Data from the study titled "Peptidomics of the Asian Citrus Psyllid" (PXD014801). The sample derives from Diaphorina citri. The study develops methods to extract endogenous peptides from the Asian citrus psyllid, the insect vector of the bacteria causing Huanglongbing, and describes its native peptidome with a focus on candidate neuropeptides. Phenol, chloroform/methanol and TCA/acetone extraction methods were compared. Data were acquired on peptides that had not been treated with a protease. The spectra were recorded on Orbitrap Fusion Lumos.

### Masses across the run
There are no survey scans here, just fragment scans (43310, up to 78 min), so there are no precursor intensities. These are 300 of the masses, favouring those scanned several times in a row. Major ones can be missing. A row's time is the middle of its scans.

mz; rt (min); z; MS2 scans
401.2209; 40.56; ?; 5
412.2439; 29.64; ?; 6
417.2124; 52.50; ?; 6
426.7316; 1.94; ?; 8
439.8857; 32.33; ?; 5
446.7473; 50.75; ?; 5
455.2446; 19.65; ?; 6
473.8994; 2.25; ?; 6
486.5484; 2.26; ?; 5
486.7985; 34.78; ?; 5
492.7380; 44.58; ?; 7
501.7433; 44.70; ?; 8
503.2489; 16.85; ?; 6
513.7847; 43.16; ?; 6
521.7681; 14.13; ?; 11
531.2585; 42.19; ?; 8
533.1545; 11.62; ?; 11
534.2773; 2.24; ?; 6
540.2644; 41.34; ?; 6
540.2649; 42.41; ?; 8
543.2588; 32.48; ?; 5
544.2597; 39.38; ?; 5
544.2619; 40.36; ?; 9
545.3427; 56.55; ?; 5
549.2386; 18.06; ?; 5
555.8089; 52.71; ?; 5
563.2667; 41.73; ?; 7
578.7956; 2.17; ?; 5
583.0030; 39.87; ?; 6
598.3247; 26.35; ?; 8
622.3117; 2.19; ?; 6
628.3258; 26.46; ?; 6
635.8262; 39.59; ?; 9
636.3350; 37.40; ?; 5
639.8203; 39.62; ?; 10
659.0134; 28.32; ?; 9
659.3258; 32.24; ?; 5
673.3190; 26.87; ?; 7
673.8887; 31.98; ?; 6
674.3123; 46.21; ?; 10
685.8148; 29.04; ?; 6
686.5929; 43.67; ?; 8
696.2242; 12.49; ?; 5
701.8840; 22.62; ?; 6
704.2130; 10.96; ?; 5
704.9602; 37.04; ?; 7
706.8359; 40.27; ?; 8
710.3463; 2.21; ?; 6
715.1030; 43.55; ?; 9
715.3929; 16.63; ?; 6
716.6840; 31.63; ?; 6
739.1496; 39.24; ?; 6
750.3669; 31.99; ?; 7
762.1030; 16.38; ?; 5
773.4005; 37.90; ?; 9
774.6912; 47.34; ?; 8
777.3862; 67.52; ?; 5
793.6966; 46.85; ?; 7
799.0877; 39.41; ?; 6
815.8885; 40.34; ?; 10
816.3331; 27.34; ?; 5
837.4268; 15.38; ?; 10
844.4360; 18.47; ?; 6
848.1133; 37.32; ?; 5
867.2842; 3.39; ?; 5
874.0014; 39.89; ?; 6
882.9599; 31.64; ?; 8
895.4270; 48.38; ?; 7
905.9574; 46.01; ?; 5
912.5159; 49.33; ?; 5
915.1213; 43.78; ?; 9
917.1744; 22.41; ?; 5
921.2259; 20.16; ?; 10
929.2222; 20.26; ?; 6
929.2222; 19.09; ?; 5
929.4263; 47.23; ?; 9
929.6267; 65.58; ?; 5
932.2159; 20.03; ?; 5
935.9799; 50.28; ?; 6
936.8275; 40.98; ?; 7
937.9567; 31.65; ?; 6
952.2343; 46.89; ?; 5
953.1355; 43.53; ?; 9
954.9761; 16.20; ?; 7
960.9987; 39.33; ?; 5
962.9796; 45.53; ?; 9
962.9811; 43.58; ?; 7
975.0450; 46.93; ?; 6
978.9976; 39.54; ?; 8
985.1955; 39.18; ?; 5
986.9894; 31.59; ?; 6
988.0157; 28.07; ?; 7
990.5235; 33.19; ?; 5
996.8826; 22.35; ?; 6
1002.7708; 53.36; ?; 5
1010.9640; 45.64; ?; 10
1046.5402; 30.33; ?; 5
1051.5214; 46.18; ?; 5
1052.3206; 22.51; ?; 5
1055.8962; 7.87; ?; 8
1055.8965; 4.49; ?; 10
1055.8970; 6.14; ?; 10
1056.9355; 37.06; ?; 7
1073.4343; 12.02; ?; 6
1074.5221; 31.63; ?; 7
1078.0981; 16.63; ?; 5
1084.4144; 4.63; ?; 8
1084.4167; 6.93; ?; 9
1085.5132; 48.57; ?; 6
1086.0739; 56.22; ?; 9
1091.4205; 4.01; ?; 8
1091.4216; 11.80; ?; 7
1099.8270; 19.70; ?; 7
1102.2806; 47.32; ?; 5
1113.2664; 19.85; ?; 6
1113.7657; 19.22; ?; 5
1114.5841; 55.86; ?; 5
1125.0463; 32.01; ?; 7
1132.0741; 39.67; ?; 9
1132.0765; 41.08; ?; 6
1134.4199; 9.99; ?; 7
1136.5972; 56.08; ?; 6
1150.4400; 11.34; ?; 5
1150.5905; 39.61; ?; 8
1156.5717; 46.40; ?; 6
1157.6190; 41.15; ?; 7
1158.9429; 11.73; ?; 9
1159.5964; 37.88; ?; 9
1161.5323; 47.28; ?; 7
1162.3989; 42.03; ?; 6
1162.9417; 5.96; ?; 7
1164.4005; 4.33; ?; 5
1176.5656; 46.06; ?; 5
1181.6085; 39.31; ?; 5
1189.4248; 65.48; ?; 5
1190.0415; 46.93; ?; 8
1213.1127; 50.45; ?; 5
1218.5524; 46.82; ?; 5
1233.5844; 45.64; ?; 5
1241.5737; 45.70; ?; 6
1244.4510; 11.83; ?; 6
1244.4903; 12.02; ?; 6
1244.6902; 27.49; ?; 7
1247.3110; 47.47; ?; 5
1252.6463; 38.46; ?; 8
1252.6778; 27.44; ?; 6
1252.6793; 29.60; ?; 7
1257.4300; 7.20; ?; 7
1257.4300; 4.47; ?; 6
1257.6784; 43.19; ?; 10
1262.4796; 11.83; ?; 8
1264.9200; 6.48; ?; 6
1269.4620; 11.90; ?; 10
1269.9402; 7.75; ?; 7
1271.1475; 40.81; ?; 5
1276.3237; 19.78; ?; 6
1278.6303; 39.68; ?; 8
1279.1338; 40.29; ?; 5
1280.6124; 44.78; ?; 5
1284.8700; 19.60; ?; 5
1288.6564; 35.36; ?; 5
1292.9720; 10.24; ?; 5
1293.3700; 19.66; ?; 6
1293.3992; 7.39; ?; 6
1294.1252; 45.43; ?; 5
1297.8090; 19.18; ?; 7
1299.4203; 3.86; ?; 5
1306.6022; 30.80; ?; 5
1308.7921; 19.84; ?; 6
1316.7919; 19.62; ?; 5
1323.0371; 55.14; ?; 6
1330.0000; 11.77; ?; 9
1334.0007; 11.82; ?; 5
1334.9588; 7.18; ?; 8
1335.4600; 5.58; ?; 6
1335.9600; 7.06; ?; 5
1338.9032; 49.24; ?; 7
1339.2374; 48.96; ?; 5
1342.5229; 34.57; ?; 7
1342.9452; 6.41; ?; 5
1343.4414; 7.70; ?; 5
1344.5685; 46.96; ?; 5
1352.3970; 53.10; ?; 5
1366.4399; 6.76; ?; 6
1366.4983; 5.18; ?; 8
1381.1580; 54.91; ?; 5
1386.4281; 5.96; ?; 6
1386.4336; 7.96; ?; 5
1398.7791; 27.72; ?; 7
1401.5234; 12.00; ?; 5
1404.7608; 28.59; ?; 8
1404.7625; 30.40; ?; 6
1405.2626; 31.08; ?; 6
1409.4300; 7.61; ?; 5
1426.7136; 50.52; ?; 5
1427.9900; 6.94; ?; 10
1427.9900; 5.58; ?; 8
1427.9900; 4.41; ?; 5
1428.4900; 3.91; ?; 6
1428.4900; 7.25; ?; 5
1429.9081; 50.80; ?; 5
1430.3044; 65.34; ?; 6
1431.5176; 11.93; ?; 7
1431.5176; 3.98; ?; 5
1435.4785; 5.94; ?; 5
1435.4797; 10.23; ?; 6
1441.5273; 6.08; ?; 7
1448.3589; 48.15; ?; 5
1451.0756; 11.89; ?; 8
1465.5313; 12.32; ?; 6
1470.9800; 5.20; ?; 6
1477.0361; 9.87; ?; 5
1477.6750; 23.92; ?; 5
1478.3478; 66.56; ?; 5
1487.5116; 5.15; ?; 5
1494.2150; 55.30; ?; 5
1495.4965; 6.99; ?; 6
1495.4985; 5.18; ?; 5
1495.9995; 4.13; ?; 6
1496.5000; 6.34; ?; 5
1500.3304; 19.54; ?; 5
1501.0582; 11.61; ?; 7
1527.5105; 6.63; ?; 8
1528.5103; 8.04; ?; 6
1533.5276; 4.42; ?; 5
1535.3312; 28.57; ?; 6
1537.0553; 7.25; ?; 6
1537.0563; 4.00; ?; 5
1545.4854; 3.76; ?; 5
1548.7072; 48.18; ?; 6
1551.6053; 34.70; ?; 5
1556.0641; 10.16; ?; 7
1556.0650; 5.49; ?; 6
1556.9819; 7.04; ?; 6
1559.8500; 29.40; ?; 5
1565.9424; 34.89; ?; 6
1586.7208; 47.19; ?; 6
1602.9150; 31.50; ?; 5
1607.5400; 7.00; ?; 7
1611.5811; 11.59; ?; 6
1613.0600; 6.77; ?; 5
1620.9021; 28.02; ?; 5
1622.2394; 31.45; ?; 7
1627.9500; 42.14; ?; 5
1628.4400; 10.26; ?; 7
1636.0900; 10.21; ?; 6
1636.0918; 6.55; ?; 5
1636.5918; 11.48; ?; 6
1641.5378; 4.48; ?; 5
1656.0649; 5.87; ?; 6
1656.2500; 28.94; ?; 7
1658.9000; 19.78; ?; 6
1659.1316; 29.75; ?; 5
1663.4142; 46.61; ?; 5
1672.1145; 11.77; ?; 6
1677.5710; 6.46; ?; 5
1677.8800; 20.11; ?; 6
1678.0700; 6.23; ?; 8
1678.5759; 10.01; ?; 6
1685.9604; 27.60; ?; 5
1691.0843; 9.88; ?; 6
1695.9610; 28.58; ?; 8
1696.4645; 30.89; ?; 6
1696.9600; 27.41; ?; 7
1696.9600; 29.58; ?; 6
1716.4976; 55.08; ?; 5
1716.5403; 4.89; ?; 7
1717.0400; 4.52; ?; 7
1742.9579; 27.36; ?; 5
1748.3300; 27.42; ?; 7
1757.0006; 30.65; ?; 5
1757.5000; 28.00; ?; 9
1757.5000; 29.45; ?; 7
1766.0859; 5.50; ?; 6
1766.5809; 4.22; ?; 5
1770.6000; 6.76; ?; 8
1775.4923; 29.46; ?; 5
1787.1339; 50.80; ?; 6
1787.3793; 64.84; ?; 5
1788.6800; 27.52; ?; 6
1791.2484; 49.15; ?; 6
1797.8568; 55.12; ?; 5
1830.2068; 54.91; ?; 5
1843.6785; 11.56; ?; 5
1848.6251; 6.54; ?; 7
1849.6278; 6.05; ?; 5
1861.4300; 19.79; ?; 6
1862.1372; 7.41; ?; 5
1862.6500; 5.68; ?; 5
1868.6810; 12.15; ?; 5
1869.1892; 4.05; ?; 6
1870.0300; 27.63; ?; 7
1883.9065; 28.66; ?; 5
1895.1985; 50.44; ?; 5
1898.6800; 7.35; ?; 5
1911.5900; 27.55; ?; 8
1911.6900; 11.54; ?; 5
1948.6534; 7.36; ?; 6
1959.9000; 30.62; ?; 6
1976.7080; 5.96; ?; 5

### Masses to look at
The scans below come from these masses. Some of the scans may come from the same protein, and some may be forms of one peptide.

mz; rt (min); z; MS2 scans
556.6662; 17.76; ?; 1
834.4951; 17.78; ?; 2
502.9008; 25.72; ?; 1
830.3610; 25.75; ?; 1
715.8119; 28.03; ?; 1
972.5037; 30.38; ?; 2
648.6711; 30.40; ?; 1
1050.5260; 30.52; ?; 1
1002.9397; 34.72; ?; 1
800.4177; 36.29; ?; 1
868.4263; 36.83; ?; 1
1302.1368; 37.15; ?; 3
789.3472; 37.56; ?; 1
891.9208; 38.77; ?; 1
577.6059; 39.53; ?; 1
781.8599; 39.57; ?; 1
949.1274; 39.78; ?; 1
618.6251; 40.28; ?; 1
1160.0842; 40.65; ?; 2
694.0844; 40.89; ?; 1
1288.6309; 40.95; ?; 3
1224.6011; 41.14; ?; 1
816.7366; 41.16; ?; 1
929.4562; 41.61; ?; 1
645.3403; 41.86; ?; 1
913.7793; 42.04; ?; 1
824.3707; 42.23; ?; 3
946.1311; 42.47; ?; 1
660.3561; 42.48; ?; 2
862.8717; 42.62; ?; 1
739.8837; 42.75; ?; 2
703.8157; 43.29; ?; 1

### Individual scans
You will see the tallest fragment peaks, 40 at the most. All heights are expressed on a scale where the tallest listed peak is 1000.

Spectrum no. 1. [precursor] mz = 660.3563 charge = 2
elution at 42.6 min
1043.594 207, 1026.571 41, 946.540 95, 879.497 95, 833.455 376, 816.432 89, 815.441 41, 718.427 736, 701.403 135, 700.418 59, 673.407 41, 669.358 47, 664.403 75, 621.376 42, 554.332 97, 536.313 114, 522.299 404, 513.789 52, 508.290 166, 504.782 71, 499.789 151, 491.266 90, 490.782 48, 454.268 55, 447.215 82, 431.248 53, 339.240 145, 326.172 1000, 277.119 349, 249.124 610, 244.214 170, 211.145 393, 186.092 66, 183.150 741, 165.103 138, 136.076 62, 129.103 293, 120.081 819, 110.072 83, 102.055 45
Peak identities: 165.103 = y1, 508.290 = y5, 621.376 = y6, 718.427 = y7, 833.455 = y8, 946.540 = y9, 1043.594 = y10, 522.299 = y10++, 277.119 = b2, 491.266 = y5-NH3, 700.418 = y7-H2O, 701.403 = y7-NH3, 815.441 = y8-H2O, 816.432 = y8-NH3, 1026.571 = y10-NH3, 513.789 = y10-NH3++, 249.124 = a2, 183.150 = internal PL-CO, 211.145 = internal PL, 326.172 = internal PLD, 339.240 = internal PLK, 454.268 = internal DPLK, 536.313 = internal PLDPL, 554.332 = internal PLKGGT, 664.403 = internal PLDPLK, 102.055 = Imm-E, 120.081 = Imm-F
Candidate: FEPLDPLKGGTF-(amid)
Confidence: 99%
Protein: Neuropeptide PDF (A0A2U9PFS5)

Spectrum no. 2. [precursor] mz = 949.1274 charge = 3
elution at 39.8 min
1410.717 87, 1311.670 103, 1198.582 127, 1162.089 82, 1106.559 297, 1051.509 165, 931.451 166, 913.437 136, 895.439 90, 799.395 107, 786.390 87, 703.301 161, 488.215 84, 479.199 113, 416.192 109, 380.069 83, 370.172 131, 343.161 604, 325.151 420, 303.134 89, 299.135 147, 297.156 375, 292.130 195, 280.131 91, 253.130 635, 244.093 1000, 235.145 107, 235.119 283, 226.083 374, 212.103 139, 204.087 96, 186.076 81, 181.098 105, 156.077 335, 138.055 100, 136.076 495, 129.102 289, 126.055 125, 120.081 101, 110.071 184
Peak identities: 156.077 = y1, 253.130 = y2, 416.192 = y3, 786.390 = y6, 1051.509 = y8, 1198.582 = y9, 1311.670 = y10, 1410.717 = y11, 1106.559 = y19++, 244.093 = b2, 343.161 = b3, 235.119 = y2-H2O, 226.083 = b2-H2O, 325.151 = b3-H2O, 488.215 = b4-H2O, 212.103 = internal PN, 292.130 = internal YQ, 299.135 = internal PNS, 370.172 = internal PNSA, 110.071 = Imm-H, 120.081 = Imm-F, 136.076 = Imm-Y
Candidate: ENVYQPNSAFADVVIFHQNKQYPH
Confidence: 90%
Protein: LOW QUALITY PROTEIN: homeobox protein 2-like (LOC108253070, A0A3Q0J9Q9)

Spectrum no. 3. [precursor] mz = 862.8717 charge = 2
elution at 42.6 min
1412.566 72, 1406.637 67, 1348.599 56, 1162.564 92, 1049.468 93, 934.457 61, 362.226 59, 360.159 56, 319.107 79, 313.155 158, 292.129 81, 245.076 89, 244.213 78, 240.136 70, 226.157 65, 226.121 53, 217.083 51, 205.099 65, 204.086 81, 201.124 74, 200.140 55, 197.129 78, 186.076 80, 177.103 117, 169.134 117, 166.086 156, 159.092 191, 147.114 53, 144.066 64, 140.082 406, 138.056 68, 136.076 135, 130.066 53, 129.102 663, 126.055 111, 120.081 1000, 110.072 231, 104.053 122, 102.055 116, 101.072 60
Peak identities: 166.086 = y1, 313.155 = y2, 934.457 = y8, 1049.468 = y9, 1162.564 = y10, 1406.637 = y12, 319.107 = b3, 1412.566 = b13, 292.129 = internal FSG, 102.055 = Imm-E, 104.053 = Imm-M, 120.081 = Imm-F
Candidate: NGM(ox)DEIDRSSFSGFF
Confidence: 90%
Protein: Neuropeptide PDF (A0A2U9PFS5)

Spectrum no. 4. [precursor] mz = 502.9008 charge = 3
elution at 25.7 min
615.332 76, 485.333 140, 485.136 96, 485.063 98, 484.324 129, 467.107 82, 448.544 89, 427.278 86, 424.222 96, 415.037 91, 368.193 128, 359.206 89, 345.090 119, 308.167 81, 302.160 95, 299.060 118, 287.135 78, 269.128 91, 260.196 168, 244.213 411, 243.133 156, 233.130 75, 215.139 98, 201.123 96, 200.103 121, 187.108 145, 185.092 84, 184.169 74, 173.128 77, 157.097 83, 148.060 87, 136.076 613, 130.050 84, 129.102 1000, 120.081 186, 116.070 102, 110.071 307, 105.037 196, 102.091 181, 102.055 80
Peak identities: 615.332 = y5, 308.167 = y5++, 448.544 = y13+++, 201.123 = y2-H2O, 233.130 = a2, 110.071 = Imm-H, 136.076 = Imm-Y
Candidate: YPSGSDADVHMKSL
Confidence: 60%
Competing matches: none of these (prob. 40%)
Protein: Neuropeptide PDF (A0A2U9PFS5), if the peptide is right

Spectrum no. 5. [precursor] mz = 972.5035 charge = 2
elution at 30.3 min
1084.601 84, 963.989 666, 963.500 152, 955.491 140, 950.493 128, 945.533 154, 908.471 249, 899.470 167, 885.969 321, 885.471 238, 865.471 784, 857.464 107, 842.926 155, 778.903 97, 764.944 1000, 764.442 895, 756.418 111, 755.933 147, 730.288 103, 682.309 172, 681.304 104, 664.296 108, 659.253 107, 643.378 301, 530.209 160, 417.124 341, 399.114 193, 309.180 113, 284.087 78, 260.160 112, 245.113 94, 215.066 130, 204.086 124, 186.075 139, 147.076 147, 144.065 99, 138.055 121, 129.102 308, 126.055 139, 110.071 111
Peak identities: 147.076 = y1, 260.160 = y2, 945.533 = y8, 643.378 = y11++, 764.442 = y13++, 865.471 = y15++, 215.066 = b2, 417.124 = b4, 530.209 = b5, 659.253 = b6, 730.288 = b7, 778.903 = b14++, 842.926 = b15++, 899.470 = b16++, 857.464 = y7-NH3, 1084.601 = y9-NH3, 755.933 = y13-NH3++, 284.087 = b3-H2O, 399.114 = b4-H2O, 963.500 = p-H2O++, 963.989 = p-NH3++, 764.944 = y13++ M+1
Candidate: (ac)-GDSDLEAIRAKRMAQIQ
Confidence: 99%
Protein: Programmed cell death protein 5 isoform X1 (LOC103505406, A0A3Q0IK12)

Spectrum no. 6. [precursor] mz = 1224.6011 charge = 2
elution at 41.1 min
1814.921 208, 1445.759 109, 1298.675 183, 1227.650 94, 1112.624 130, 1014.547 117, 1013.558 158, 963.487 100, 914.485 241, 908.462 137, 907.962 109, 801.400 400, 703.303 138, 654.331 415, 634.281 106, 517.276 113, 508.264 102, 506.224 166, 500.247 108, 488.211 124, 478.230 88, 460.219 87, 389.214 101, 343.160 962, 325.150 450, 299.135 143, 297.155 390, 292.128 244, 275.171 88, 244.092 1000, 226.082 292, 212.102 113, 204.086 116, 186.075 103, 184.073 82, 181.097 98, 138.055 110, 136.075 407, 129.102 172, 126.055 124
Against scan 2, this peptide measures about 397.17 Da lighter. Recurring here: scan 2's b2 and b3. Shifted by that mass: scan 2's y6 to 389.214 (y3 here), y8 to 654.331 (y5 here), y9 to 801.400 (y6 here), y10 to 914.485 (y7 here), y11 to 1013.558 (y8 here).
Peak identities: 275.171 = y2, 389.214 = y3, 517.276 = y4, 654.331 = y5, 801.400 = y6, 914.485 = y7, 1013.558 = y8, 1112.624 = y9, 1227.650 = y10, 1298.675 = y11, 1445.759 = y12, 1814.921 = y16, 907.962 = y16++, 244.092 = b2, 343.160 = b3, 506.224 = b4, 634.281 = b5, 500.247 = y4-NH3, 963.487 = y17-NH3++, 226.082 = b2-H2O, 325.150 = b3-H2O, 488.211 = b4-H2O, 478.230 = a4, 212.102 = internal PN, 292.128 = internal YQ, 299.135 = internal PNS, 508.264 = internal HQNK, 136.075 = Imm-Y, 908.462 = y16++ M+1
Candidate: ENVYQPNSAFADVVIFHQNKQ
Confidence: 99%
Protein: LOW QUALITY PROTEIN: homeobox protein 2-like (LOC108253070, A0A3Q0J9Q9)

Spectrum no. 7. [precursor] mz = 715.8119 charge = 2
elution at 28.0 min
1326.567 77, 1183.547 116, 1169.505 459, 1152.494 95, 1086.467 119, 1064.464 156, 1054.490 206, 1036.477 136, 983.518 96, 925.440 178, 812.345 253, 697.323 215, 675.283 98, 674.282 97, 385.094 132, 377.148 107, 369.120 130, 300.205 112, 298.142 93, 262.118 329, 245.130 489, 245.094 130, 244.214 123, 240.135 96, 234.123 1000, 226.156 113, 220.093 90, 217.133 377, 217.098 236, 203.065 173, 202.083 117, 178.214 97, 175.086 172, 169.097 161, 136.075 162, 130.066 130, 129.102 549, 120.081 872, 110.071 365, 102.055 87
Peak identities: 220.093 = y2, 697.323 = y6, 812.345 = y7, 925.440 = y8, 1054.490 = y9, 1169.505 = y10, 262.118 = b2, 377.148 = b3, 1064.464 = b9, 202.083 = y2-H2O, 203.065 = y2-NH3, 1036.477 = y9-H2O, 1152.494 = y10-NH3, 245.094 = b2-NH3, 234.123 = a2, 102.055 = Imm-E, 120.081 = Imm-F
Candidate: NFDEIDRSSFNS
Confidence: 99%
Protein: Neuropeptide PDF (A0A2U9PFS5)

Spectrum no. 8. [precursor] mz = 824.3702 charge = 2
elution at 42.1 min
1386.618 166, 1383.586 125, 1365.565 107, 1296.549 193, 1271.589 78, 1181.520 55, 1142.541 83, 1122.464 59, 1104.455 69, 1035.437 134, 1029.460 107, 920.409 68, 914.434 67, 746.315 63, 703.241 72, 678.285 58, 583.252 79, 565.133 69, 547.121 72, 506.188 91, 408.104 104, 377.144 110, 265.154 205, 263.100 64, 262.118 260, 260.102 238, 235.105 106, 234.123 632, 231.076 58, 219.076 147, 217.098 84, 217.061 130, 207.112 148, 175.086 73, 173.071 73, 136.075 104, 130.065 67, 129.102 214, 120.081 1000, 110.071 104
Peak identities: 265.154 = y2, 914.434 = y8, 1029.460 = y9, 1142.541 = y10, 1271.589 = y11, 1386.618 = y12, 262.118 = b2, 377.144 = b3, 506.188 = b4, 1181.520 = b10, 1296.549 = b11, 1383.586 = b12, 1365.565 = b12-H2O, 234.123 = a2, 207.112 = internal SF-CO, 217.098 = internal SF-H2O, 235.105 = internal SF, 263.100 = internal FD, 120.081 = Imm-F
Candidate: NFDEIDRSGFDSFV
Confidence: 99%
Protein: Neuropeptide PDF (A0A2U9PFS5)

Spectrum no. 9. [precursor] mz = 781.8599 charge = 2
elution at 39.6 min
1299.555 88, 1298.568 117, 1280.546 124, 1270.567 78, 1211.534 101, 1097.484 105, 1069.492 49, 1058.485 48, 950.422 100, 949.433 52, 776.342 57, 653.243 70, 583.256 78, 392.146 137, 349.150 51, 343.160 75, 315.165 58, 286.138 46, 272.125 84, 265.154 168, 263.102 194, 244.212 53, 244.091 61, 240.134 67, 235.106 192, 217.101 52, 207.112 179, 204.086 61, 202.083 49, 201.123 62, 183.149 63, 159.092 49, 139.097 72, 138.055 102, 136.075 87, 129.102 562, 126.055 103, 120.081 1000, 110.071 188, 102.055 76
Peak identities: 265.154 = y2, 1058.485 = y9, 263.102 = b2, 392.146 = b3, 776.342 = b6, 950.422 = b8, 1097.484 = b9, 1211.534 = b10, 1298.568 = b11, 1280.546 = b11-H2O, 235.106 = a2, 1069.492 = a9, 1270.567 = a11, 202.083 = internal NS, 349.150 = internal SFN, 102.055 = Imm-E, 120.081 = Imm-F
Candidate: FDEIDRSSFNSFV
Confidence: 99%
Protein: Neuropeptide PDF (A0A2U9PFS5)

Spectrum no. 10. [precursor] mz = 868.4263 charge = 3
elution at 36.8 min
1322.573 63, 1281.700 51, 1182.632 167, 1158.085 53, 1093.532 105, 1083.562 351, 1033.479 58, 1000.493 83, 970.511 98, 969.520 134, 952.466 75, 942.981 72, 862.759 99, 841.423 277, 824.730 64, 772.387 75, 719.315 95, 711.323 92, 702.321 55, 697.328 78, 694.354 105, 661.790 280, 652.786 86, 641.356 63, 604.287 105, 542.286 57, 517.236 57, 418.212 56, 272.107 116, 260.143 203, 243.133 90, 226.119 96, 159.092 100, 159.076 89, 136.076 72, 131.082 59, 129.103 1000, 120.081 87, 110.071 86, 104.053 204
Peak identities: 694.354 = y5, 841.423 = y6, 969.520 = y7, 1083.562 = y8, 542.286 = y8++, 1182.632 = y9, 1281.700 = y10, 641.356 = y10++, 942.981 = y16++, 1000.493 = y17++, 1093.532 = y18++, 159.076 = b2, 418.212 = b4, 604.287 = b5, 719.315 = b6, 1033.479 = b9, 1322.573 = b12, 661.790 = b12++, 711.323 = b13++, 243.133 = y2-H2O, 272.107 = b3-H2O, 652.786 = b12-H2O++, 702.321 = b13-H2O++, 131.082 = a2, 862.759 = p-NH3+++, 260.143 = internal MK, 104.053 = Imm-M, 120.081 = Imm-F, 136.076 = Imm-Y, 159.092 = Imm-W
Candidate: GTMKWDKDASSDVVNKFRNYEI
Confidence: 99%
Protein: J domain-containing protein (LOC103512654, A0A1S3D6T6)

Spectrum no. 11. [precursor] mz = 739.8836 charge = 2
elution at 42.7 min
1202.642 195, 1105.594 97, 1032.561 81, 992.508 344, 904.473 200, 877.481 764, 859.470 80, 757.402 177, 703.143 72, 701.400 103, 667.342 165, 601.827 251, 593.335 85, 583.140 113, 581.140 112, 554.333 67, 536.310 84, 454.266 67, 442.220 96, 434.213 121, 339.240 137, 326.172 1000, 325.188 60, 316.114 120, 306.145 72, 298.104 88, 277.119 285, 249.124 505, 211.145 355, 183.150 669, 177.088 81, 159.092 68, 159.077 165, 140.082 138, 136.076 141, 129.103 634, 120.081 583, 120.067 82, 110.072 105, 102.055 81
Relative to scan 1, the neutral mass is about 159.05 Da heavier. Shared peaks include that scan's b2. Shifted by that mass: scan 1's y5 to 667.342 (y7 here), y7 to 877.481 (y9 here), y8 to 992.508 (y10 here), y9 to 1105.594 (y11 here), y10 to 1202.642 (y12 here).
Peak identities: 120.067 = y1, 177.088 = y2, 667.342 = y7, 877.481 = y9, 992.508 = y10, 1105.594 = y11, 1202.642 = y12, 601.827 = y12++, 277.119 = b2, 102.055 = y1-H2O, 159.077 = y2-H2O, 306.145 = y3-H2O, 859.470 = y9-H2O, 249.124 = a2, 183.150 = internal PL-CO, 211.145 = internal PL, 326.172 = internal PLD, 339.240 = internal PLK, 454.266 = internal DPLK, 536.310 = internal PLDPL, 554.333 = internal PLKGGT, 120.081 = Imm-F
Candidate: FEPLDPLKGGTFGT
Confidence: 99%
Protein: Neuropeptide PDF (A0A2U9PFS5)

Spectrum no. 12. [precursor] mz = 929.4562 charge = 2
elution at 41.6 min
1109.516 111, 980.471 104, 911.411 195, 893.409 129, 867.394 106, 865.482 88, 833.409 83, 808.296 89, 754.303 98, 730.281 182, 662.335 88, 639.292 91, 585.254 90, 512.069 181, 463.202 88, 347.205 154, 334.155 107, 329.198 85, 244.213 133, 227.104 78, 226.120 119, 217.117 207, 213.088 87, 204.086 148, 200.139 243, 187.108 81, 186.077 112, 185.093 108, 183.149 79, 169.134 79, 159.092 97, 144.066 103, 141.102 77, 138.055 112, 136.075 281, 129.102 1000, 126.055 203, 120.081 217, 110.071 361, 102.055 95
Peak identities: 217.117 = y2, 200.139 = b2, 347.205 = b3, 662.335 = b5, 102.055 = y1-H2O, 329.198 = b3-H2O, 110.071 = Imm-H, 120.081 = Imm-F, 159.092 = Imm-W
Candidate: AKFWEIISDEHGIDPT
Confidence: 90%
Protein: Tubulin beta chain (LOC103517423, A0A1S3DFH4)

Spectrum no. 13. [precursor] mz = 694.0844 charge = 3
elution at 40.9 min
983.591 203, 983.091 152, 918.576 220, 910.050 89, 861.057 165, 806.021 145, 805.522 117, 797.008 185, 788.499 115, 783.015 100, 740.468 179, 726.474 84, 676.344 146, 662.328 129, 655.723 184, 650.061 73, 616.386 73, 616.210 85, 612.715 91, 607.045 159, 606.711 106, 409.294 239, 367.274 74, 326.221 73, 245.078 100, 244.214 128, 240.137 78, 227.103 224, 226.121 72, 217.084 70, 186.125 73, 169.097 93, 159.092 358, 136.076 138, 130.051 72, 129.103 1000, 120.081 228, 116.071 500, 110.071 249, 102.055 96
Peak identities: 116.071 = y1, 740.468 = b12++, 797.008 = b13++, 861.057 = b14++, 918.576 = b15++, 983.091 = b16++, 227.103 = y2-H2O, 240.137 = b2-NH3, 120.081 = b2-H2O++, 788.499 = b13-NH3++, 910.050 = b15-NH3++, 102.055 = Imm-E, 983.591 = b16++ M+1
Candidate: QKFRPLLDRILVIKDEP
Confidence: 90%
Protein: 10 kDa heat shock protein, mitochondrial (LOC103505344, A0A1S4E6N7)

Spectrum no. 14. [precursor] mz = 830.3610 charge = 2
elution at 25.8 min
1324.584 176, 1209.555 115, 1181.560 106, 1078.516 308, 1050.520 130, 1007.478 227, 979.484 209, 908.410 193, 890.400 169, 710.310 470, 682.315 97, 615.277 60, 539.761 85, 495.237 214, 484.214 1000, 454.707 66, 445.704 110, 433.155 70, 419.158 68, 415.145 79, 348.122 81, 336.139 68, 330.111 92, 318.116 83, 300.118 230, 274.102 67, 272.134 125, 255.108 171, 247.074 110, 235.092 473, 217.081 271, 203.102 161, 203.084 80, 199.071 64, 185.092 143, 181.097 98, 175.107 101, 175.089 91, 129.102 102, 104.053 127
Peak identities: 235.092 = y2, 336.139 = y3, 272.134 = b2, 484.214 = b4, 710.310 = b6, 908.410 = b8, 454.707 = b8++, 1007.478 = b9, 1078.516 = b10, 539.761 = b10++, 1209.555 = b11, 1324.584 = b12, 217.081 = y2-H2O, 433.155 = y4-H2O, 255.108 = b2-NH3, 890.400 = b8-H2O, 445.704 = b8-H2O++, 495.237 = b9-H2O++, 682.315 = a6, 979.484 = a9, 1050.520 = a10, 1181.560 = a11, 175.089 = internal AM-CO, 175.107 = internal TT-CO, 185.092 = internal TT-H2O, 203.084 = internal AM, 203.102 = internal TT, 247.074 = internal MD, 330.111 = internal MDT-H2O, 348.122 = internal MDT, 419.158 = internal AMDT, 615.277 = internal PTVAMD, 104.053 = Imm-M
Candidate: DRPDPEPTVAMDTTD
Confidence: 99%
Protein: Proteasome subunit alpha type (LOC103512304, A0A3Q0IZJ2)

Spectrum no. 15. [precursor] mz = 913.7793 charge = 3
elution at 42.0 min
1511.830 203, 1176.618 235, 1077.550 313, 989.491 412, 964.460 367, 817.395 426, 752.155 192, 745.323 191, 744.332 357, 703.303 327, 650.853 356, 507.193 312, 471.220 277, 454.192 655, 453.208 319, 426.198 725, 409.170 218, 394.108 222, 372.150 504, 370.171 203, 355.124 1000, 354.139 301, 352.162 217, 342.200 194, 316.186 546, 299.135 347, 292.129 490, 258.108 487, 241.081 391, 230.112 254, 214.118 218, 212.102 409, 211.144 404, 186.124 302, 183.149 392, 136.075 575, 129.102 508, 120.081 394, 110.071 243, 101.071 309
Peak identities: 817.395 = y6, 964.460 = y7, 1077.550 = y8, 1176.618 = y9, 989.491 = y17++, 258.108 = b2, 372.150 = b3, 471.220 = b4, 292.129 = y2-H2O, 241.081 = b2-NH3, 354.139 = b3-H2O, 355.124 = b3-NH3, 453.208 = b4-H2O, 454.192 = b4-NH3, 744.332 = b6-H2O, 745.323 = b6-NH3, 101.071 = a1, 230.112 = a2, 186.124 = internal NV-CO, 212.102 = internal PN, 214.118 = internal NV, 299.135 = internal PNS, 370.171 = internal PNSA, 110.071 = Imm-H, 120.081 = Imm-F, 136.075 = Imm-Y
Candidate: QENVYQPNSAFADVVIFHQNKQY
Confidence: 90%
Protein: LOW QUALITY PROTEIN: homeobox protein 2-like (LOC108253070, A0A3Q0J9Q9)

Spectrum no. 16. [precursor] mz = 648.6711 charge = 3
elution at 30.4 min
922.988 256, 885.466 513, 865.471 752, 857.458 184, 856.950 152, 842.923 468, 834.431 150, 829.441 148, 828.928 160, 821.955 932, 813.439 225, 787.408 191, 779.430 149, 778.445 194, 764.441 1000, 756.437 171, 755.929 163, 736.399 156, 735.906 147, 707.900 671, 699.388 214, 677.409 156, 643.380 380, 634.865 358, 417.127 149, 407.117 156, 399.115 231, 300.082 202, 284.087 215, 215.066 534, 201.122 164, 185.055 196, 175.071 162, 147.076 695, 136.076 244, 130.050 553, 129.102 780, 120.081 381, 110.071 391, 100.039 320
Same neutral mass as scan 5, at another charge and at about the same time. The peaks in common include that scan's b2, b4, b15++, y1, y11++, y13++ and y15++.
Peak identities: 147.076 = y1, 643.380 = y11++, 707.900 = y12++, 764.441 = y13++, 821.955 = y14++, 865.471 = y15++, 922.988 = y16++, 100.039 = b1, 215.066 = b2, 417.127 = b4, 842.923 = b15++, 130.050 = y1-NH3, 857.458 = y7-NH3, 634.865 = y11-NH3++, 699.388 = y12-NH3++, 755.929 = y13-NH3++, 813.439 = y14-NH3++, 856.950 = y15-NH3++, 284.087 = b3-H2O, 399.115 = b4-H2O, 756.437 = y13-NH3++ M+1
Candidate: (ac)-GDSDLEAIRAKRMAQIQ
Confidence: 99%
Protein: Programmed cell death protein 5 isoform X1 (LOC103505406, A0A3Q0IK12)

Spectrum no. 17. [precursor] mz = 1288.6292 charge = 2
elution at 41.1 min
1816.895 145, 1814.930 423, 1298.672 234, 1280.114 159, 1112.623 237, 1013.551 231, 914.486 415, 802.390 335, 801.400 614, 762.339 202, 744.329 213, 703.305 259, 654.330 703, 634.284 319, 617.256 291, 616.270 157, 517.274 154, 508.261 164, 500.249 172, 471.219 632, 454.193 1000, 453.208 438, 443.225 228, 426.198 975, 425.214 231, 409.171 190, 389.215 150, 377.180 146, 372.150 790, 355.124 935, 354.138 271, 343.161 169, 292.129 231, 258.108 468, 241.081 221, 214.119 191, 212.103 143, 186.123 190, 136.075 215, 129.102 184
Against scan 6, this peptide measures about 128.06 Da heavier. The peaks in common include scan 6's y4, y5, y6, y7, y8, y9, y11 and y16. Moved by the same mass: that scan's b2 to 372.150 (b3 here), b3 to 471.219 (b4 here), b4 to 634.284 (b5 here), b5 to 762.339 (b6 here).
Peak identities: 389.215 = y3, 517.274 = y4, 654.330 = y5, 801.400 = y6, 914.486 = y7, 1013.551 = y8, 1112.623 = y9, 1298.672 = y11, 1814.930 = y16, 258.108 = b2, 372.150 = b3, 471.219 = b4, 634.284 = b5, 762.339 = b6, 500.249 = y4-NH3, 241.081 = b2-NH3, 354.138 = b3-H2O, 355.124 = b3-NH3, 453.208 = b4-H2O, 454.193 = b4-NH3, 616.270 = b5-H2O, 617.256 = b5-NH3, 744.329 = b6-H2O, 443.225 = a4, 1280.114 = p-NH3++, 186.123 = internal NV-CO, 212.103 = internal PN, 214.119 = internal NV, 292.129 = internal YQ, 343.161 = internal ENV, 377.180 = internal NVY, 508.261 = internal HQNK, 136.075 = Imm-Y
Candidate: QENVYQPNSAFADVVIFHQNKQ
Confidence: 99%
Protein: LOW QUALITY PROTEIN: homeobox protein 2-like (LOC108253070, A0A3Q0J9Q9)

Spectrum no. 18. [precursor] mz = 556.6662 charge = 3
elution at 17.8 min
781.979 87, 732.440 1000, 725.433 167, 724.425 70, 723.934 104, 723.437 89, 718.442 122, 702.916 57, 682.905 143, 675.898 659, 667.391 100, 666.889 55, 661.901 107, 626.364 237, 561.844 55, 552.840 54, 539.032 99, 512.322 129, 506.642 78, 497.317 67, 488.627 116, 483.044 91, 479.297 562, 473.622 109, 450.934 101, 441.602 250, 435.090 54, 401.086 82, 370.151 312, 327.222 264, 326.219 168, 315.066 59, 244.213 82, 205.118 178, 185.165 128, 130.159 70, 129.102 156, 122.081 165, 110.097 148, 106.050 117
Peak identities: 106.050 = y1, 205.118 = y2, 497.317 = b9++, 561.844 = b10++, 626.364 = b11++, 675.898 = b12++, 732.440 = b13++, 781.979 = b14++, 552.840 = b10-H2O++, 666.889 = b12-H2O++, 723.437 = b13-H2O++, 723.934 = b13-H2O++ M+1
Candidate: APRKGKVQKEEVLVS
Confidence: 90%
Protein: 40S ribosomal protein S14 (LOC103506688, Q0PXX5)

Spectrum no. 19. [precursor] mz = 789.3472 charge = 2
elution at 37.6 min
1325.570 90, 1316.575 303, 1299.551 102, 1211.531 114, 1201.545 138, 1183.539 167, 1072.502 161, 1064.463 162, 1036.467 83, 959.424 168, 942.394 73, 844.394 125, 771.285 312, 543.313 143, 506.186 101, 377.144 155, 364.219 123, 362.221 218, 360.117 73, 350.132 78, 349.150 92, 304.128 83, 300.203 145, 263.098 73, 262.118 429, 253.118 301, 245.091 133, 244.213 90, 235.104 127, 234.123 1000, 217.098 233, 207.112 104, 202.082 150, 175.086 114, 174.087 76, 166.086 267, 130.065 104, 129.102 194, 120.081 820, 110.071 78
Against scan 7, the neutral mass is about 147.07 Da heavier. The peaks in common include scan 7's b2, b3 and b9. Moved by the same mass: scan 7's y6 to 844.394 (y7 here), y7 to 959.424 (y8 here), y8 to 1072.502 (y9 here), y9 to 1201.545 (y10 here), y10 to 1316.575 (y11 here).
Peak identities: 166.086 = y1, 253.118 = y2, 844.394 = y7, 959.424 = y8, 1072.502 = y9, 1201.545 = y10, 1316.575 = y11, 262.118 = b2, 377.144 = b3, 506.186 = b4, 1064.463 = b9, 1211.531 = b10, 1325.570 = b11, 350.132 = y3-NH3, 942.394 = y8-NH3, 1183.539 = y10-H2O, 1299.551 = y11-NH3, 245.091 = b2-NH3, 360.117 = b3-NH3, 234.123 = a2, 349.150 = a3, 1036.467 = a9, 174.087 = internal NS-CO, 202.082 = internal NS, 120.081 = Imm-F
Candidate: NFDEIDRSSFNSF
Confidence: 99%
Protein: Neuropeptide PDF (A0A2U9PFS5)

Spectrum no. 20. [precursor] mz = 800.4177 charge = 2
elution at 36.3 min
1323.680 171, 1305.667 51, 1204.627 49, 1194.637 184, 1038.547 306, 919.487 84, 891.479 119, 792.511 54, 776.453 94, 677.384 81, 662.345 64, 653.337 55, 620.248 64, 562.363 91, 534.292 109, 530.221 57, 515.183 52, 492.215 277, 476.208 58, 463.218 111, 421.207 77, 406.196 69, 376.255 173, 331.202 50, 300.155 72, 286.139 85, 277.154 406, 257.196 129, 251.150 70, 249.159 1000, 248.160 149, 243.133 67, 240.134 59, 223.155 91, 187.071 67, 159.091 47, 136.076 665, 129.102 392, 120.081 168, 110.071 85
Peak identities: 248.160 = y2, 376.255 = y3, 562.363 = y5, 677.384 = y6, 776.453 = y7, 891.479 = y8, 1038.547 = y9, 1194.637 = y11, 1323.680 = y12, 662.345 = y12++, 277.154 = b2, 406.196 = b3, 463.218 = b4, 1305.667 = y12-H2O, 653.337 = y12-H2O++, 249.159 = a2, 187.071 = internal EG, 243.133 = internal LE, 257.196 = internal KK, 286.139 = internal EGV, 300.155 = internal LEG, 120.081 = Imm-F, 136.076 = Imm-Y
Candidate: YLEGVFDVDSVKKT
Confidence: 99%
Protein: Uncharacterized protein LOC103510457 isoform X1 (LOC103510457, A0A1S4ECX3)

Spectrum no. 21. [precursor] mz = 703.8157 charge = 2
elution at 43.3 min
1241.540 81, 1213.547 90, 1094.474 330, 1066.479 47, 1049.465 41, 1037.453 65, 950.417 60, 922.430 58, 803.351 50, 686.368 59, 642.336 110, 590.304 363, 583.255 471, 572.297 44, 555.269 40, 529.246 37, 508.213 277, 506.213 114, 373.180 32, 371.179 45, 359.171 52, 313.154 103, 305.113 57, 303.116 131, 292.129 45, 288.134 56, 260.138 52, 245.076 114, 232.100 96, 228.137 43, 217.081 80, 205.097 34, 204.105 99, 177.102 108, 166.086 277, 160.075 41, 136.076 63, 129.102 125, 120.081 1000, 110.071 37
Compared with scan 3, this peptide measures about 318.11 Da lighter. Shared peaks include scan 3's y1, y2 and y9. Moved by the same mass: scan 3's b13 to 1094.474 (b10 here).
Peak identities: 166.086 = y1, 313.154 = y2, 1049.465 = y9, 245.076 = b2, 803.351 = b7, 950.417 = b8, 1037.453 = b9, 1094.474 = b10, 1241.540 = b11, 217.081 = a2, 922.430 = a8, 1066.479 = a10, 1213.547 = a11, 177.102 = internal GF-CO, 205.097 = internal GF, 292.129 = internal FSG, 120.081 = Imm-F
Candidate: DEIDRSSFSGFF
Confidence: 99%
Protein: Neuropeptide PDF (A0A2U9PFS5)

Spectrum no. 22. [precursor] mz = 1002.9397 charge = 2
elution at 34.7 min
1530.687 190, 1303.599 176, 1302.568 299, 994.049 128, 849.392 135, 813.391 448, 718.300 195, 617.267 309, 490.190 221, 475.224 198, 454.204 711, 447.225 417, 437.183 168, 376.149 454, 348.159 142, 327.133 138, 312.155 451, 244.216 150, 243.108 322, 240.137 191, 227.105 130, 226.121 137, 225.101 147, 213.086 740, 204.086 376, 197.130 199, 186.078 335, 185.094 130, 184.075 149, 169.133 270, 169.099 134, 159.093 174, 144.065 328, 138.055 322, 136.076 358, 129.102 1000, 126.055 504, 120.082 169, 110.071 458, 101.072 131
Peak identities: 243.108 = y2, 454.204 = y4, 617.267 = y5, 813.391 = y7, 1302.568 = y11, 1530.687 = y13, 197.130 = b2, 312.155 = b3, 475.224 = b4, 225.101 = y2-H2O, 437.183 = y4-NH3, 169.133 = a2, 447.225 = a4, 376.149 = internal PDY, 490.190 = internal PDNY, 110.071 = Imm-H, 136.076 = Imm-Y
Candidate: VPDYPMPDNYPVYPNHS
Confidence: 99%
Protein: Flavin-containing monooxygenase (LOC103519357, A0A1S3DJ27)

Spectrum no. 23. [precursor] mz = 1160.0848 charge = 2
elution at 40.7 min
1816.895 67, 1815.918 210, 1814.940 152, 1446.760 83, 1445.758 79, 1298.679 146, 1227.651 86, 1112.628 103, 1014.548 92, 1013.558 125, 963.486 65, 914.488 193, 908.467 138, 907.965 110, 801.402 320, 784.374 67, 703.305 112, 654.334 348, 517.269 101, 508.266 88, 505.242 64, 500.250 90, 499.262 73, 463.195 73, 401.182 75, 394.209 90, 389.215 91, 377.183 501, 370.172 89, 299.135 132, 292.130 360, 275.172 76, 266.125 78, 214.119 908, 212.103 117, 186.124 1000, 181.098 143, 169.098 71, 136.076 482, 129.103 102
Relative to scan 6, the neutral mass is about 129.03 Da lighter. Shared peaks include that scan's y6, y7, y8, y9, y10, y11, y12 and y16++. Moved by the same mass: that scan's b4 to 377.183 (b3 here), b5 to 505.242 (b4 here).
Peak identities: 275.172 = y2, 389.215 = y3, 517.269 = y4, 654.334 = y5, 801.402 = y6, 914.488 = y7, 1013.558 = y8, 1112.628 = y9, 1227.651 = y10, 1298.679 = y11, 1445.758 = y12, 907.965 = y16++, 214.119 = b2, 377.183 = b3, 505.242 = b4, 499.262 = y4-H2O, 500.250 = y4-NH3, 784.374 = y6-NH3, 963.486 = y17-NH3++, 186.124 = a2, 212.103 = internal PN, 266.125 = internal HQ, 292.130 = internal YQ, 299.135 = internal PNS, 370.172 = internal PNSA, 508.266 = internal HQNK, 136.076 = Imm-Y, 908.467 = y16++ M+1, 1446.760 = y12 M+1
Candidate: NVYQPNSAFADVVIFHQNKQ
Confidence: 99%
Protein: LOW QUALITY PROTEIN: homeobox protein 2-like (LOC108253070, A0A3Q0J9Q9)

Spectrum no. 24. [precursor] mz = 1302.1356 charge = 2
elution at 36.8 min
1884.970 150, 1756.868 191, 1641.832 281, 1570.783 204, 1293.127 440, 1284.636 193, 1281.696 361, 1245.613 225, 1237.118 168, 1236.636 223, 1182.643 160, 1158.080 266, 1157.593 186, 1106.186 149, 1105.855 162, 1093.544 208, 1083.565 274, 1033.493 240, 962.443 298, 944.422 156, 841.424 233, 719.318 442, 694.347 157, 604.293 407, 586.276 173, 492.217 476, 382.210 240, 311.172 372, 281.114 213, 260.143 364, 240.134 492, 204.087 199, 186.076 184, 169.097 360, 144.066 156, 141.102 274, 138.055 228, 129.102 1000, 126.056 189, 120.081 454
The same neutral mass as scan 10, in a different charge state and at about the same time. The peaks in common include that scan's b6, b9, y5, y6, y8, y9, y10 and y18++.
Peak identities: 694.347 = y5, 841.424 = y6, 1083.565 = y8, 1182.643 = y9, 1281.696 = y10, 1570.783 = y13, 1641.832 = y14, 1756.868 = y15, 1884.970 = y16, 1093.544 = y18++, 1157.593 = y19++, 604.293 = b5, 719.318 = b6, 962.443 = b8, 1033.493 = b9, 586.276 = b5-H2O, 944.422 = b8-H2O, 1293.127 = p-H2O++, 260.143 = internal MK, 120.081 = Imm-F
Candidate: GTMKWDKDASSDVVNKFRNYEI
Confidence: 99%
Protein: J domain-containing protein (LOC103512654, A0A1S3D6T6)

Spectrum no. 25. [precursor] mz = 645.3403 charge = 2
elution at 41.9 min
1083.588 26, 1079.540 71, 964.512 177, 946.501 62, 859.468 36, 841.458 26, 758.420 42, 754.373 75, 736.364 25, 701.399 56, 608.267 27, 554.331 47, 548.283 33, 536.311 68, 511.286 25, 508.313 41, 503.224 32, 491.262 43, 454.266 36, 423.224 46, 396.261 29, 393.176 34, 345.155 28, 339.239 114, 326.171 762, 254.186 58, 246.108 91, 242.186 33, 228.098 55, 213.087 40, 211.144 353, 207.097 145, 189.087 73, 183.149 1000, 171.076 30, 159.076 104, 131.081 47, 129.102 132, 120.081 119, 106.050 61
Peak identities: 106.050 = y1, 207.097 = y2, 754.373 = y8, 964.512 = y10, 1079.540 = y11, 211.144 = b2, 326.171 = b3, 423.224 = b4, 536.311 = b5, 1083.588 = b11, 189.087 = y2-H2O, 246.108 = y3-H2O, 393.176 = y4-H2O, 608.267 = y7-H2O, 736.364 = y8-H2O, 946.501 = y10-H2O, 183.149 = a2, 508.313 = a5, 131.081 = internal GT-CO, 159.076 = internal GT, 213.087 = internal DP, 242.186 = internal LK, 339.239 = internal PLK, 396.261 = internal PLKG, 454.266 = internal DPLK, 554.331 = internal PLKGGT, 120.081 = Imm-F
Candidate: PLDPLKGGTFGTS
Confidence: 99%
Protein: Neuropeptide PDF (A0A2U9PFS5)

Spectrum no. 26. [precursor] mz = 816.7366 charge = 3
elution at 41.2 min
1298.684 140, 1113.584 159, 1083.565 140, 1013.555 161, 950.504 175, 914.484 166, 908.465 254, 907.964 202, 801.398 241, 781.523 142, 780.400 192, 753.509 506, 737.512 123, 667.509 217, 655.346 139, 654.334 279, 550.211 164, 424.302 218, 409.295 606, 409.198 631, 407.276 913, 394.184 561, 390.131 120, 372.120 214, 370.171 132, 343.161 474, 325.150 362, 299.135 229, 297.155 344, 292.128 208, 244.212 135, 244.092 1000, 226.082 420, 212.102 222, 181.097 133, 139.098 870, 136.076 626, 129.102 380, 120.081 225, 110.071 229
The same neutral mass as scan 6, at another charge and at about the same time. The peaks in common include scan 6's b2, b3, y5, y6, y7, y8, y11 and y16++.
Peak identities: 654.334 = y5, 801.398 = y6, 914.484 = y7, 1013.555 = y8, 1298.684 = y11, 907.964 = y16++, 244.092 = b2, 343.161 = b3, 226.082 = b2-H2O, 325.150 = b3-H2O, 299.135 = internal PNS, 370.171 = internal PNSA, 110.071 = Imm-H, 120.081 = Imm-F, 136.076 = Imm-Y, 908.465 = y16++ M+1
Candidate: ENVYQPNSAFADVVIFHQNKQ
Confidence: 90%
Protein: LOW QUALITY PROTEIN: homeobox protein 2-like (LOC108253070, A0A3Q0J9Q9)

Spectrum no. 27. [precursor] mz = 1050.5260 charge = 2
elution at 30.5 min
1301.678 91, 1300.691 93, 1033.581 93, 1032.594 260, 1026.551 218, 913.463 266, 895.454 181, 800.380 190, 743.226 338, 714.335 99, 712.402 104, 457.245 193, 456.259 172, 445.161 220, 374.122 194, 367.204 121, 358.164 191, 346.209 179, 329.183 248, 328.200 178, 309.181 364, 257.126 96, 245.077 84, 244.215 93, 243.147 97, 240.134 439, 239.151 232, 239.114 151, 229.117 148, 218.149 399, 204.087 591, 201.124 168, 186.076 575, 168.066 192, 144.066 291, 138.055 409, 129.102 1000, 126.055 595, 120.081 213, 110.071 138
Peak identities: 218.149 = y2, 346.209 = y3, 1300.691 = y11, 229.117 = b2, 358.164 = b3, 800.380 = b7, 913.463 = b8, 1026.551 = b9, 328.200 = y3-H2O, 329.183 = y3-NH3, 456.259 = y4-H2O, 457.245 = y4-NH3, 895.454 = b8-H2O, 201.124 = a2, 374.122 = internal DEE, 445.161 = internal DEEA
Candidate: IDEEANKLLNEDEIQQKA
Confidence: 90%
Protein: Uncharacterized protein LOC103514318 (LOC103514319, A0A1S4EHJ1)

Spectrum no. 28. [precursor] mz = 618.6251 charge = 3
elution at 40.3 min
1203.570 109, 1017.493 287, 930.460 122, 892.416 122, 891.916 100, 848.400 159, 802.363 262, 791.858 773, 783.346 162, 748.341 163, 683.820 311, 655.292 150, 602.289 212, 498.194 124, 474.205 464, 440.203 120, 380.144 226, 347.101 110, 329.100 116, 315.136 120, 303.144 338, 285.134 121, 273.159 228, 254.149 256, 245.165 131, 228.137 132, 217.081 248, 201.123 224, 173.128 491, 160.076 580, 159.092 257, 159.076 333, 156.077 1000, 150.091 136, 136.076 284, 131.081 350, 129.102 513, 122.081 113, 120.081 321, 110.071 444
Peak identities: 156.077 = y1, 303.144 = y2, 440.203 = y3, 655.292 = y5, 802.363 = y6, 930.460 = y7, 1017.493 = y8, 1203.570 = y9, 602.289 = y9++, 683.820 = y10++, 748.341 = y11++, 791.858 = y12++, 848.400 = y13++, 891.916 = y14++, 159.076 = b2, 285.134 = y2-H2O, 783.346 = y12-NH3++, 254.149 = b3-H2O, 131.081 = a2, 173.128 = internal SI-CO, 201.123 = internal SI, 217.081 = internal SE, 380.144 = internal SEY, 110.071 = Imm-H, 120.081 = Imm-F, 136.076 = Imm-Y, 159.092 = Imm-W, 892.416 = y14++ M+1
Candidate: ASISEYWSKFTNHFH
Confidence: 99%
Protein: Uncharacterized protein LOC108253501 (LOC108253501, A0A1S4ELN8)

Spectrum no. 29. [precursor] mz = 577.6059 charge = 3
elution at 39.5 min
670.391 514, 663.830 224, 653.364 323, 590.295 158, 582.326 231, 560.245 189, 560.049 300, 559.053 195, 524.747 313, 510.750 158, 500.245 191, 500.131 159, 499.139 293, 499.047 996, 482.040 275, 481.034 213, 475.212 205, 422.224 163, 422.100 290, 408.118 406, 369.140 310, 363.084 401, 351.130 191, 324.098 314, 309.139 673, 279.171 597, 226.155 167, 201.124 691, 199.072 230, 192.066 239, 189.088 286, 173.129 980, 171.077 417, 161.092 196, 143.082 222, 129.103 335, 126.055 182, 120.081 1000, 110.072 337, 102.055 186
Peak identities: 279.171 = y2, 590.295 = y10++, 663.830 = y11++, 199.072 = b2-H2O, 102.055 = a1, 189.088 = a2, 110.072 = Imm-H, 120.081 = Imm-F
Candidate: ESSTFDIDHPSHVFL
Confidence: 60%
Competing matches: none of these (prob. 40%)
Protein: Uncharacterized protein LOC113469268 (LOC113469268, A0A3Q0J7F0), if the peptide is right

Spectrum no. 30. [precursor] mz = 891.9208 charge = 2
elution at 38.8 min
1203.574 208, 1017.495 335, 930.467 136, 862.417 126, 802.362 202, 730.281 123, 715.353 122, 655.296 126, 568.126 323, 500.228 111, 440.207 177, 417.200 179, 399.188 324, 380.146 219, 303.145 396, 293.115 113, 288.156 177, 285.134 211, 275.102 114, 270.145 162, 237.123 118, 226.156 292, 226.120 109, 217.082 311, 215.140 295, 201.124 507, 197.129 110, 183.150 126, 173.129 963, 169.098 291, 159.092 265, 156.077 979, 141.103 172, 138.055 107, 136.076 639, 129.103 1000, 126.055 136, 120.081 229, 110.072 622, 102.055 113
Compared with scan 28, the neutral mass is about 71.03 Da lighter. The peaks in common include that scan's y1, y2, y3, y5, y6, y7, y8 and y9.
Peak identities: 156.077 = y1, 303.145 = y2, 440.207 = y3, 655.296 = y5, 802.362 = y6, 930.467 = y7, 1017.495 = y8, 1203.574 = y9, 201.124 = b2, 288.156 = b3, 417.200 = b4, 285.134 = y2-H2O, 270.145 = b3-H2O, 399.188 = b4-H2O, 173.129 = a2, 217.082 = internal SE, 275.102 = internal EY-H2O, 293.115 = internal EY, 380.146 = internal SEY, 500.228 = internal FTNH, 102.055 = Imm-E, 110.072 = Imm-H, 120.081 = Imm-F, 136.076 = Imm-Y, 159.092 = Imm-W
Candidate: SISEYWSKFTNHFH
Confidence: 99%
Protein: Uncharacterized protein LOC108253501 (LOC108253501, A0A1S4ELN8)

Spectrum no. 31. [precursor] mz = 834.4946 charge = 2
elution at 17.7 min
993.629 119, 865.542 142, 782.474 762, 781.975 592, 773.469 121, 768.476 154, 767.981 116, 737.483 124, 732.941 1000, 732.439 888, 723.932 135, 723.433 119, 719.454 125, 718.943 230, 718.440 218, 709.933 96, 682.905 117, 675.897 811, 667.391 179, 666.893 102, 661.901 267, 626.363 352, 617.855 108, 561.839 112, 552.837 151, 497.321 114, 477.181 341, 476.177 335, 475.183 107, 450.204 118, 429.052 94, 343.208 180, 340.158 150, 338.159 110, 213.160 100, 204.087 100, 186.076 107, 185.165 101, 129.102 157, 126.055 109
The same neutral mass as scan 18, at another charge and at about the same time. Recurring here: scan 18's b9++, b10++, b11++, b12++, b13++ and b14++.
Peak identities: 737.483 = b7, 865.542 = b8, 993.629 = b9, 497.321 = b9++, 561.839 = b10++, 626.363 = b11++, 675.897 = b12++, 732.439 = b13++, 781.975 = b14++, 552.837 = b10-H2O++, 617.855 = b11-NH3++, 666.893 = b12-H2O++, 667.391 = b12-NH3++, 723.433 = b13-H2O++, 723.932 = b13-NH3++, 773.469 = b14-NH3++, 185.165 = internal VL-CO, 213.160 = internal VL, 732.941 = b13++ M+1, 782.474 = b14++ M+1
Candidate: APRKGKVQKEEVLVS
Confidence: 99%
Protein: 40S ribosomal protein S14 (LOC103506688, Q0PXX5)

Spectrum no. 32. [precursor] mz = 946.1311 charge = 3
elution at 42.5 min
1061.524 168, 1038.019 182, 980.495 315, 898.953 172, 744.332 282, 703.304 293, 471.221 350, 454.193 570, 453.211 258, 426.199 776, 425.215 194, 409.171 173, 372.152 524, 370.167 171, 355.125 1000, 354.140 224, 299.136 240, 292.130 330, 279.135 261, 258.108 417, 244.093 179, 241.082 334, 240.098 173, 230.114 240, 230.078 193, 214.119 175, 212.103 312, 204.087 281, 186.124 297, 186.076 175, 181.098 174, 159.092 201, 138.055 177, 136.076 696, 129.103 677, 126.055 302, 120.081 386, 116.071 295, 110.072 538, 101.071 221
Against scan 15, this peptide measures about 97.06 Da heavier. Recurring here: that scan's b2, b3 and b4. Moved by the same mass, divided by the ion's charge: scan 15's y7 to 1061.524 (y8 here), y17++ to 1038.019 (y18++ here).
Peak identities: 116.071 = y1, 279.135 = y2, 1061.524 = y8, 1038.019 = y18++, 258.108 = b2, 372.152 = b3, 471.221 = b4, 980.495 = y17-H2O++, 240.098 = b2-H2O, 241.082 = b2-NH3, 354.140 = b3-H2O, 355.125 = b3-NH3, 453.211 = b4-H2O, 454.193 = b4-NH3, 744.332 = b6-H2O, 101.071 = a1, 230.114 = a2, 186.124 = internal NV-CO, 212.103 = internal PN, 214.119 = internal NV, 244.093 = internal EN, 292.130 = internal YQ, 299.136 = internal PNS, 110.072 = Imm-H, 120.081 = Imm-F, 136.076 = Imm-Y
Candidate: QENVYQPNSAFADVVIFHQNKQYP
Confidence: 90%
Protein: LOW QUALITY PROTEIN: homeobox protein 2-like (LOC108253070, A0A3Q0J9Q9)

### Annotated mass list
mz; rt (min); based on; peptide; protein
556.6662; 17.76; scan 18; APRKGKVQKEEVLVS; 40S ribosomal protein S14 (Q0PXX5)
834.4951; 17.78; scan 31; APRKGKVQKEEVLVS; 40S ribosomal protein S14 (Q0PXX5)
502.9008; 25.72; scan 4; YPSGSDADVHMKSL (uncertain); Neuropeptide PDF (A0A2U9PFS5), if the peptide is right
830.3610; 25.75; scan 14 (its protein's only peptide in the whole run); DRPDPEPTVAMDTTD; Proteasome subunit alpha type (A0A3Q0IZJ2) (rests on one peptide)
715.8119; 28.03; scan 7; NFDEIDRSSFNS; Neuropeptide PDF (A0A2U9PFS5)
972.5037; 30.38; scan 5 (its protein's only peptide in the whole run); (ac)-GDSDLEAIRAKRMAQIQ; Programmed cell death protein 5 isoform X1 (A0A3Q0IK12) (rests on one peptide)
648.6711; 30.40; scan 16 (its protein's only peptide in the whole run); (ac)-GDSDLEAIRAKRMAQIQ; Programmed cell death protein 5 isoform X1 (A0A3Q0IK12) (rests on one peptide)
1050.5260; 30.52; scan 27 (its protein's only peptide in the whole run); IDEEANKLLNEDEIQQKA; Uncharacterized protein LOC103514318 (A0A1S4EHJ1) (rests on one peptide)
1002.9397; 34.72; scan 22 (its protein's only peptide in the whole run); VPDYPMPDNYPVYPNHS; Flavin-containing monooxygenase (A0A1S3DJ27) (rests on one peptide)
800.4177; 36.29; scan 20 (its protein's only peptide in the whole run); YLEGVFDVDSVKKT; Uncharacterized protein LOC103510457 isoform X1 (A0A1S4ECX3) (rests on one peptide)
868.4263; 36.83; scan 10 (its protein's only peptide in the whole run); GTMKWDKDASSDVVNKFRNYEI; J domain-containing protein (A0A1S3D6T6) (rests on one peptide)
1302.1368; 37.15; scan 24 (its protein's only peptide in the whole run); GTMKWDKDASSDVVNKFRNYEI; J domain-containing protein (A0A1S3D6T6) (rests on one peptide)
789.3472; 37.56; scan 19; NFDEIDRSSFNSF; Neuropeptide PDF (A0A2U9PFS5)
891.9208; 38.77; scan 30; SISEYWSKFTNHFH; Uncharacterized protein LOC108253501 (A0A1S4ELN8)
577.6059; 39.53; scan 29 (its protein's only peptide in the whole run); ESSTFDIDHPSHVFL (uncertain); Uncharacterized protein LOC113469268 (A0A3Q0J7F0), if the peptide is right (rests on one peptide)
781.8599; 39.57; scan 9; FDEIDRSSFNSFV; Neuropeptide PDF (A0A2U9PFS5)
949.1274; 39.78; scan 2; ENVYQPNSAFADVVIFHQNKQYPH; LOW QUALITY PROTEIN: homeobox protein 2-like (A0A3Q0J9Q9)
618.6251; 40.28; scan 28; ASISEYWSKFTNHFH; Uncharacterized protein LOC108253501 (A0A1S4ELN8)
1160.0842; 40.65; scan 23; NVYQPNSAFADVVIFHQNKQ; LOW QUALITY PROTEIN: homeobox protein 2-like (A0A3Q0J9Q9)
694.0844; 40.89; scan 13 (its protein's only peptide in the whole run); QKFRPLLDRILVIKDEP; 10 kDa heat shock protein, mitochondrial (A0A1S4E6N7) (rests on one peptide)
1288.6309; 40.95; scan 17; QENVYQPNSAFADVVIFHQNKQ; LOW QUALITY PROTEIN: homeobox protein 2-like (A0A3Q0J9Q9)
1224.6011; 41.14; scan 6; ENVYQPNSAFADVVIFHQNKQ; LOW QUALITY PROTEIN: homeobox protein 2-like (A0A3Q0J9Q9)
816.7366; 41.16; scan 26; ENVYQPNSAFADVVIFHQNKQ; LOW QUALITY PROTEIN: homeobox protein 2-like (A0A3Q0J9Q9)
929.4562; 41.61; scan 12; AKFWEIISDEHGIDPT; Tubulin beta chain (A0A1S3DFH4)
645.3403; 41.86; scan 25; PLDPLKGGTFGTS; Neuropeptide PDF (A0A2U9PFS5)
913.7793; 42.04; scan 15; QENVYQPNSAFADVVIFHQNKQY; LOW QUALITY PROTEIN: homeobox protein 2-like (A0A3Q0J9Q9)
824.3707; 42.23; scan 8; NFDEIDRSGFDSFV; Neuropeptide PDF (A0A2U9PFS5)
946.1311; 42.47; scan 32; QENVYQPNSAFADVVIFHQNKQYP; LOW QUALITY PROTEIN: homeobox protein 2-like (A0A3Q0J9Q9)
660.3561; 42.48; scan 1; FEPLDPLKGGTF-(amid); Neuropeptide PDF (A0A2U9PFS5)
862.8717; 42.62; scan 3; NGM(ox)DEIDRSSFSGFF; Neuropeptide PDF (A0A2U9PFS5)
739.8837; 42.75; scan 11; FEPLDPLKGGTFGT; Neuropeptide PDF (A0A2U9PFS5)
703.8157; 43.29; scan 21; DEIDRSSFSGFF; Neuropeptide PDF (A0A2U9PFS5)

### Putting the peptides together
- Scans 1, 3, 7, 8, 9, 11, 19, 21 and 25: 9 peptides of Neuropeptide PDF (A0A2U9PFS5). These scans cover residues 87-101, 104-118, 122-135 and 138-151 of its 164 residues. Scan 4 may belong here too.
- Scans 2, 6, 15, 17, 23, 26 and 32: 6 peptides of LOW QUALITY PROTEIN: homeobox protein 2-like (LOC108253070, A0A3Q0J9Q9). These scans cover residues 134-158 of its 1155 residues.
- Scans 28 and 30: 2 peptides of Uncharacterized protein LOC108253501 (LOC108253501, A0A1S4ELN8). These scans cover residues 23-37 of its 245 residues.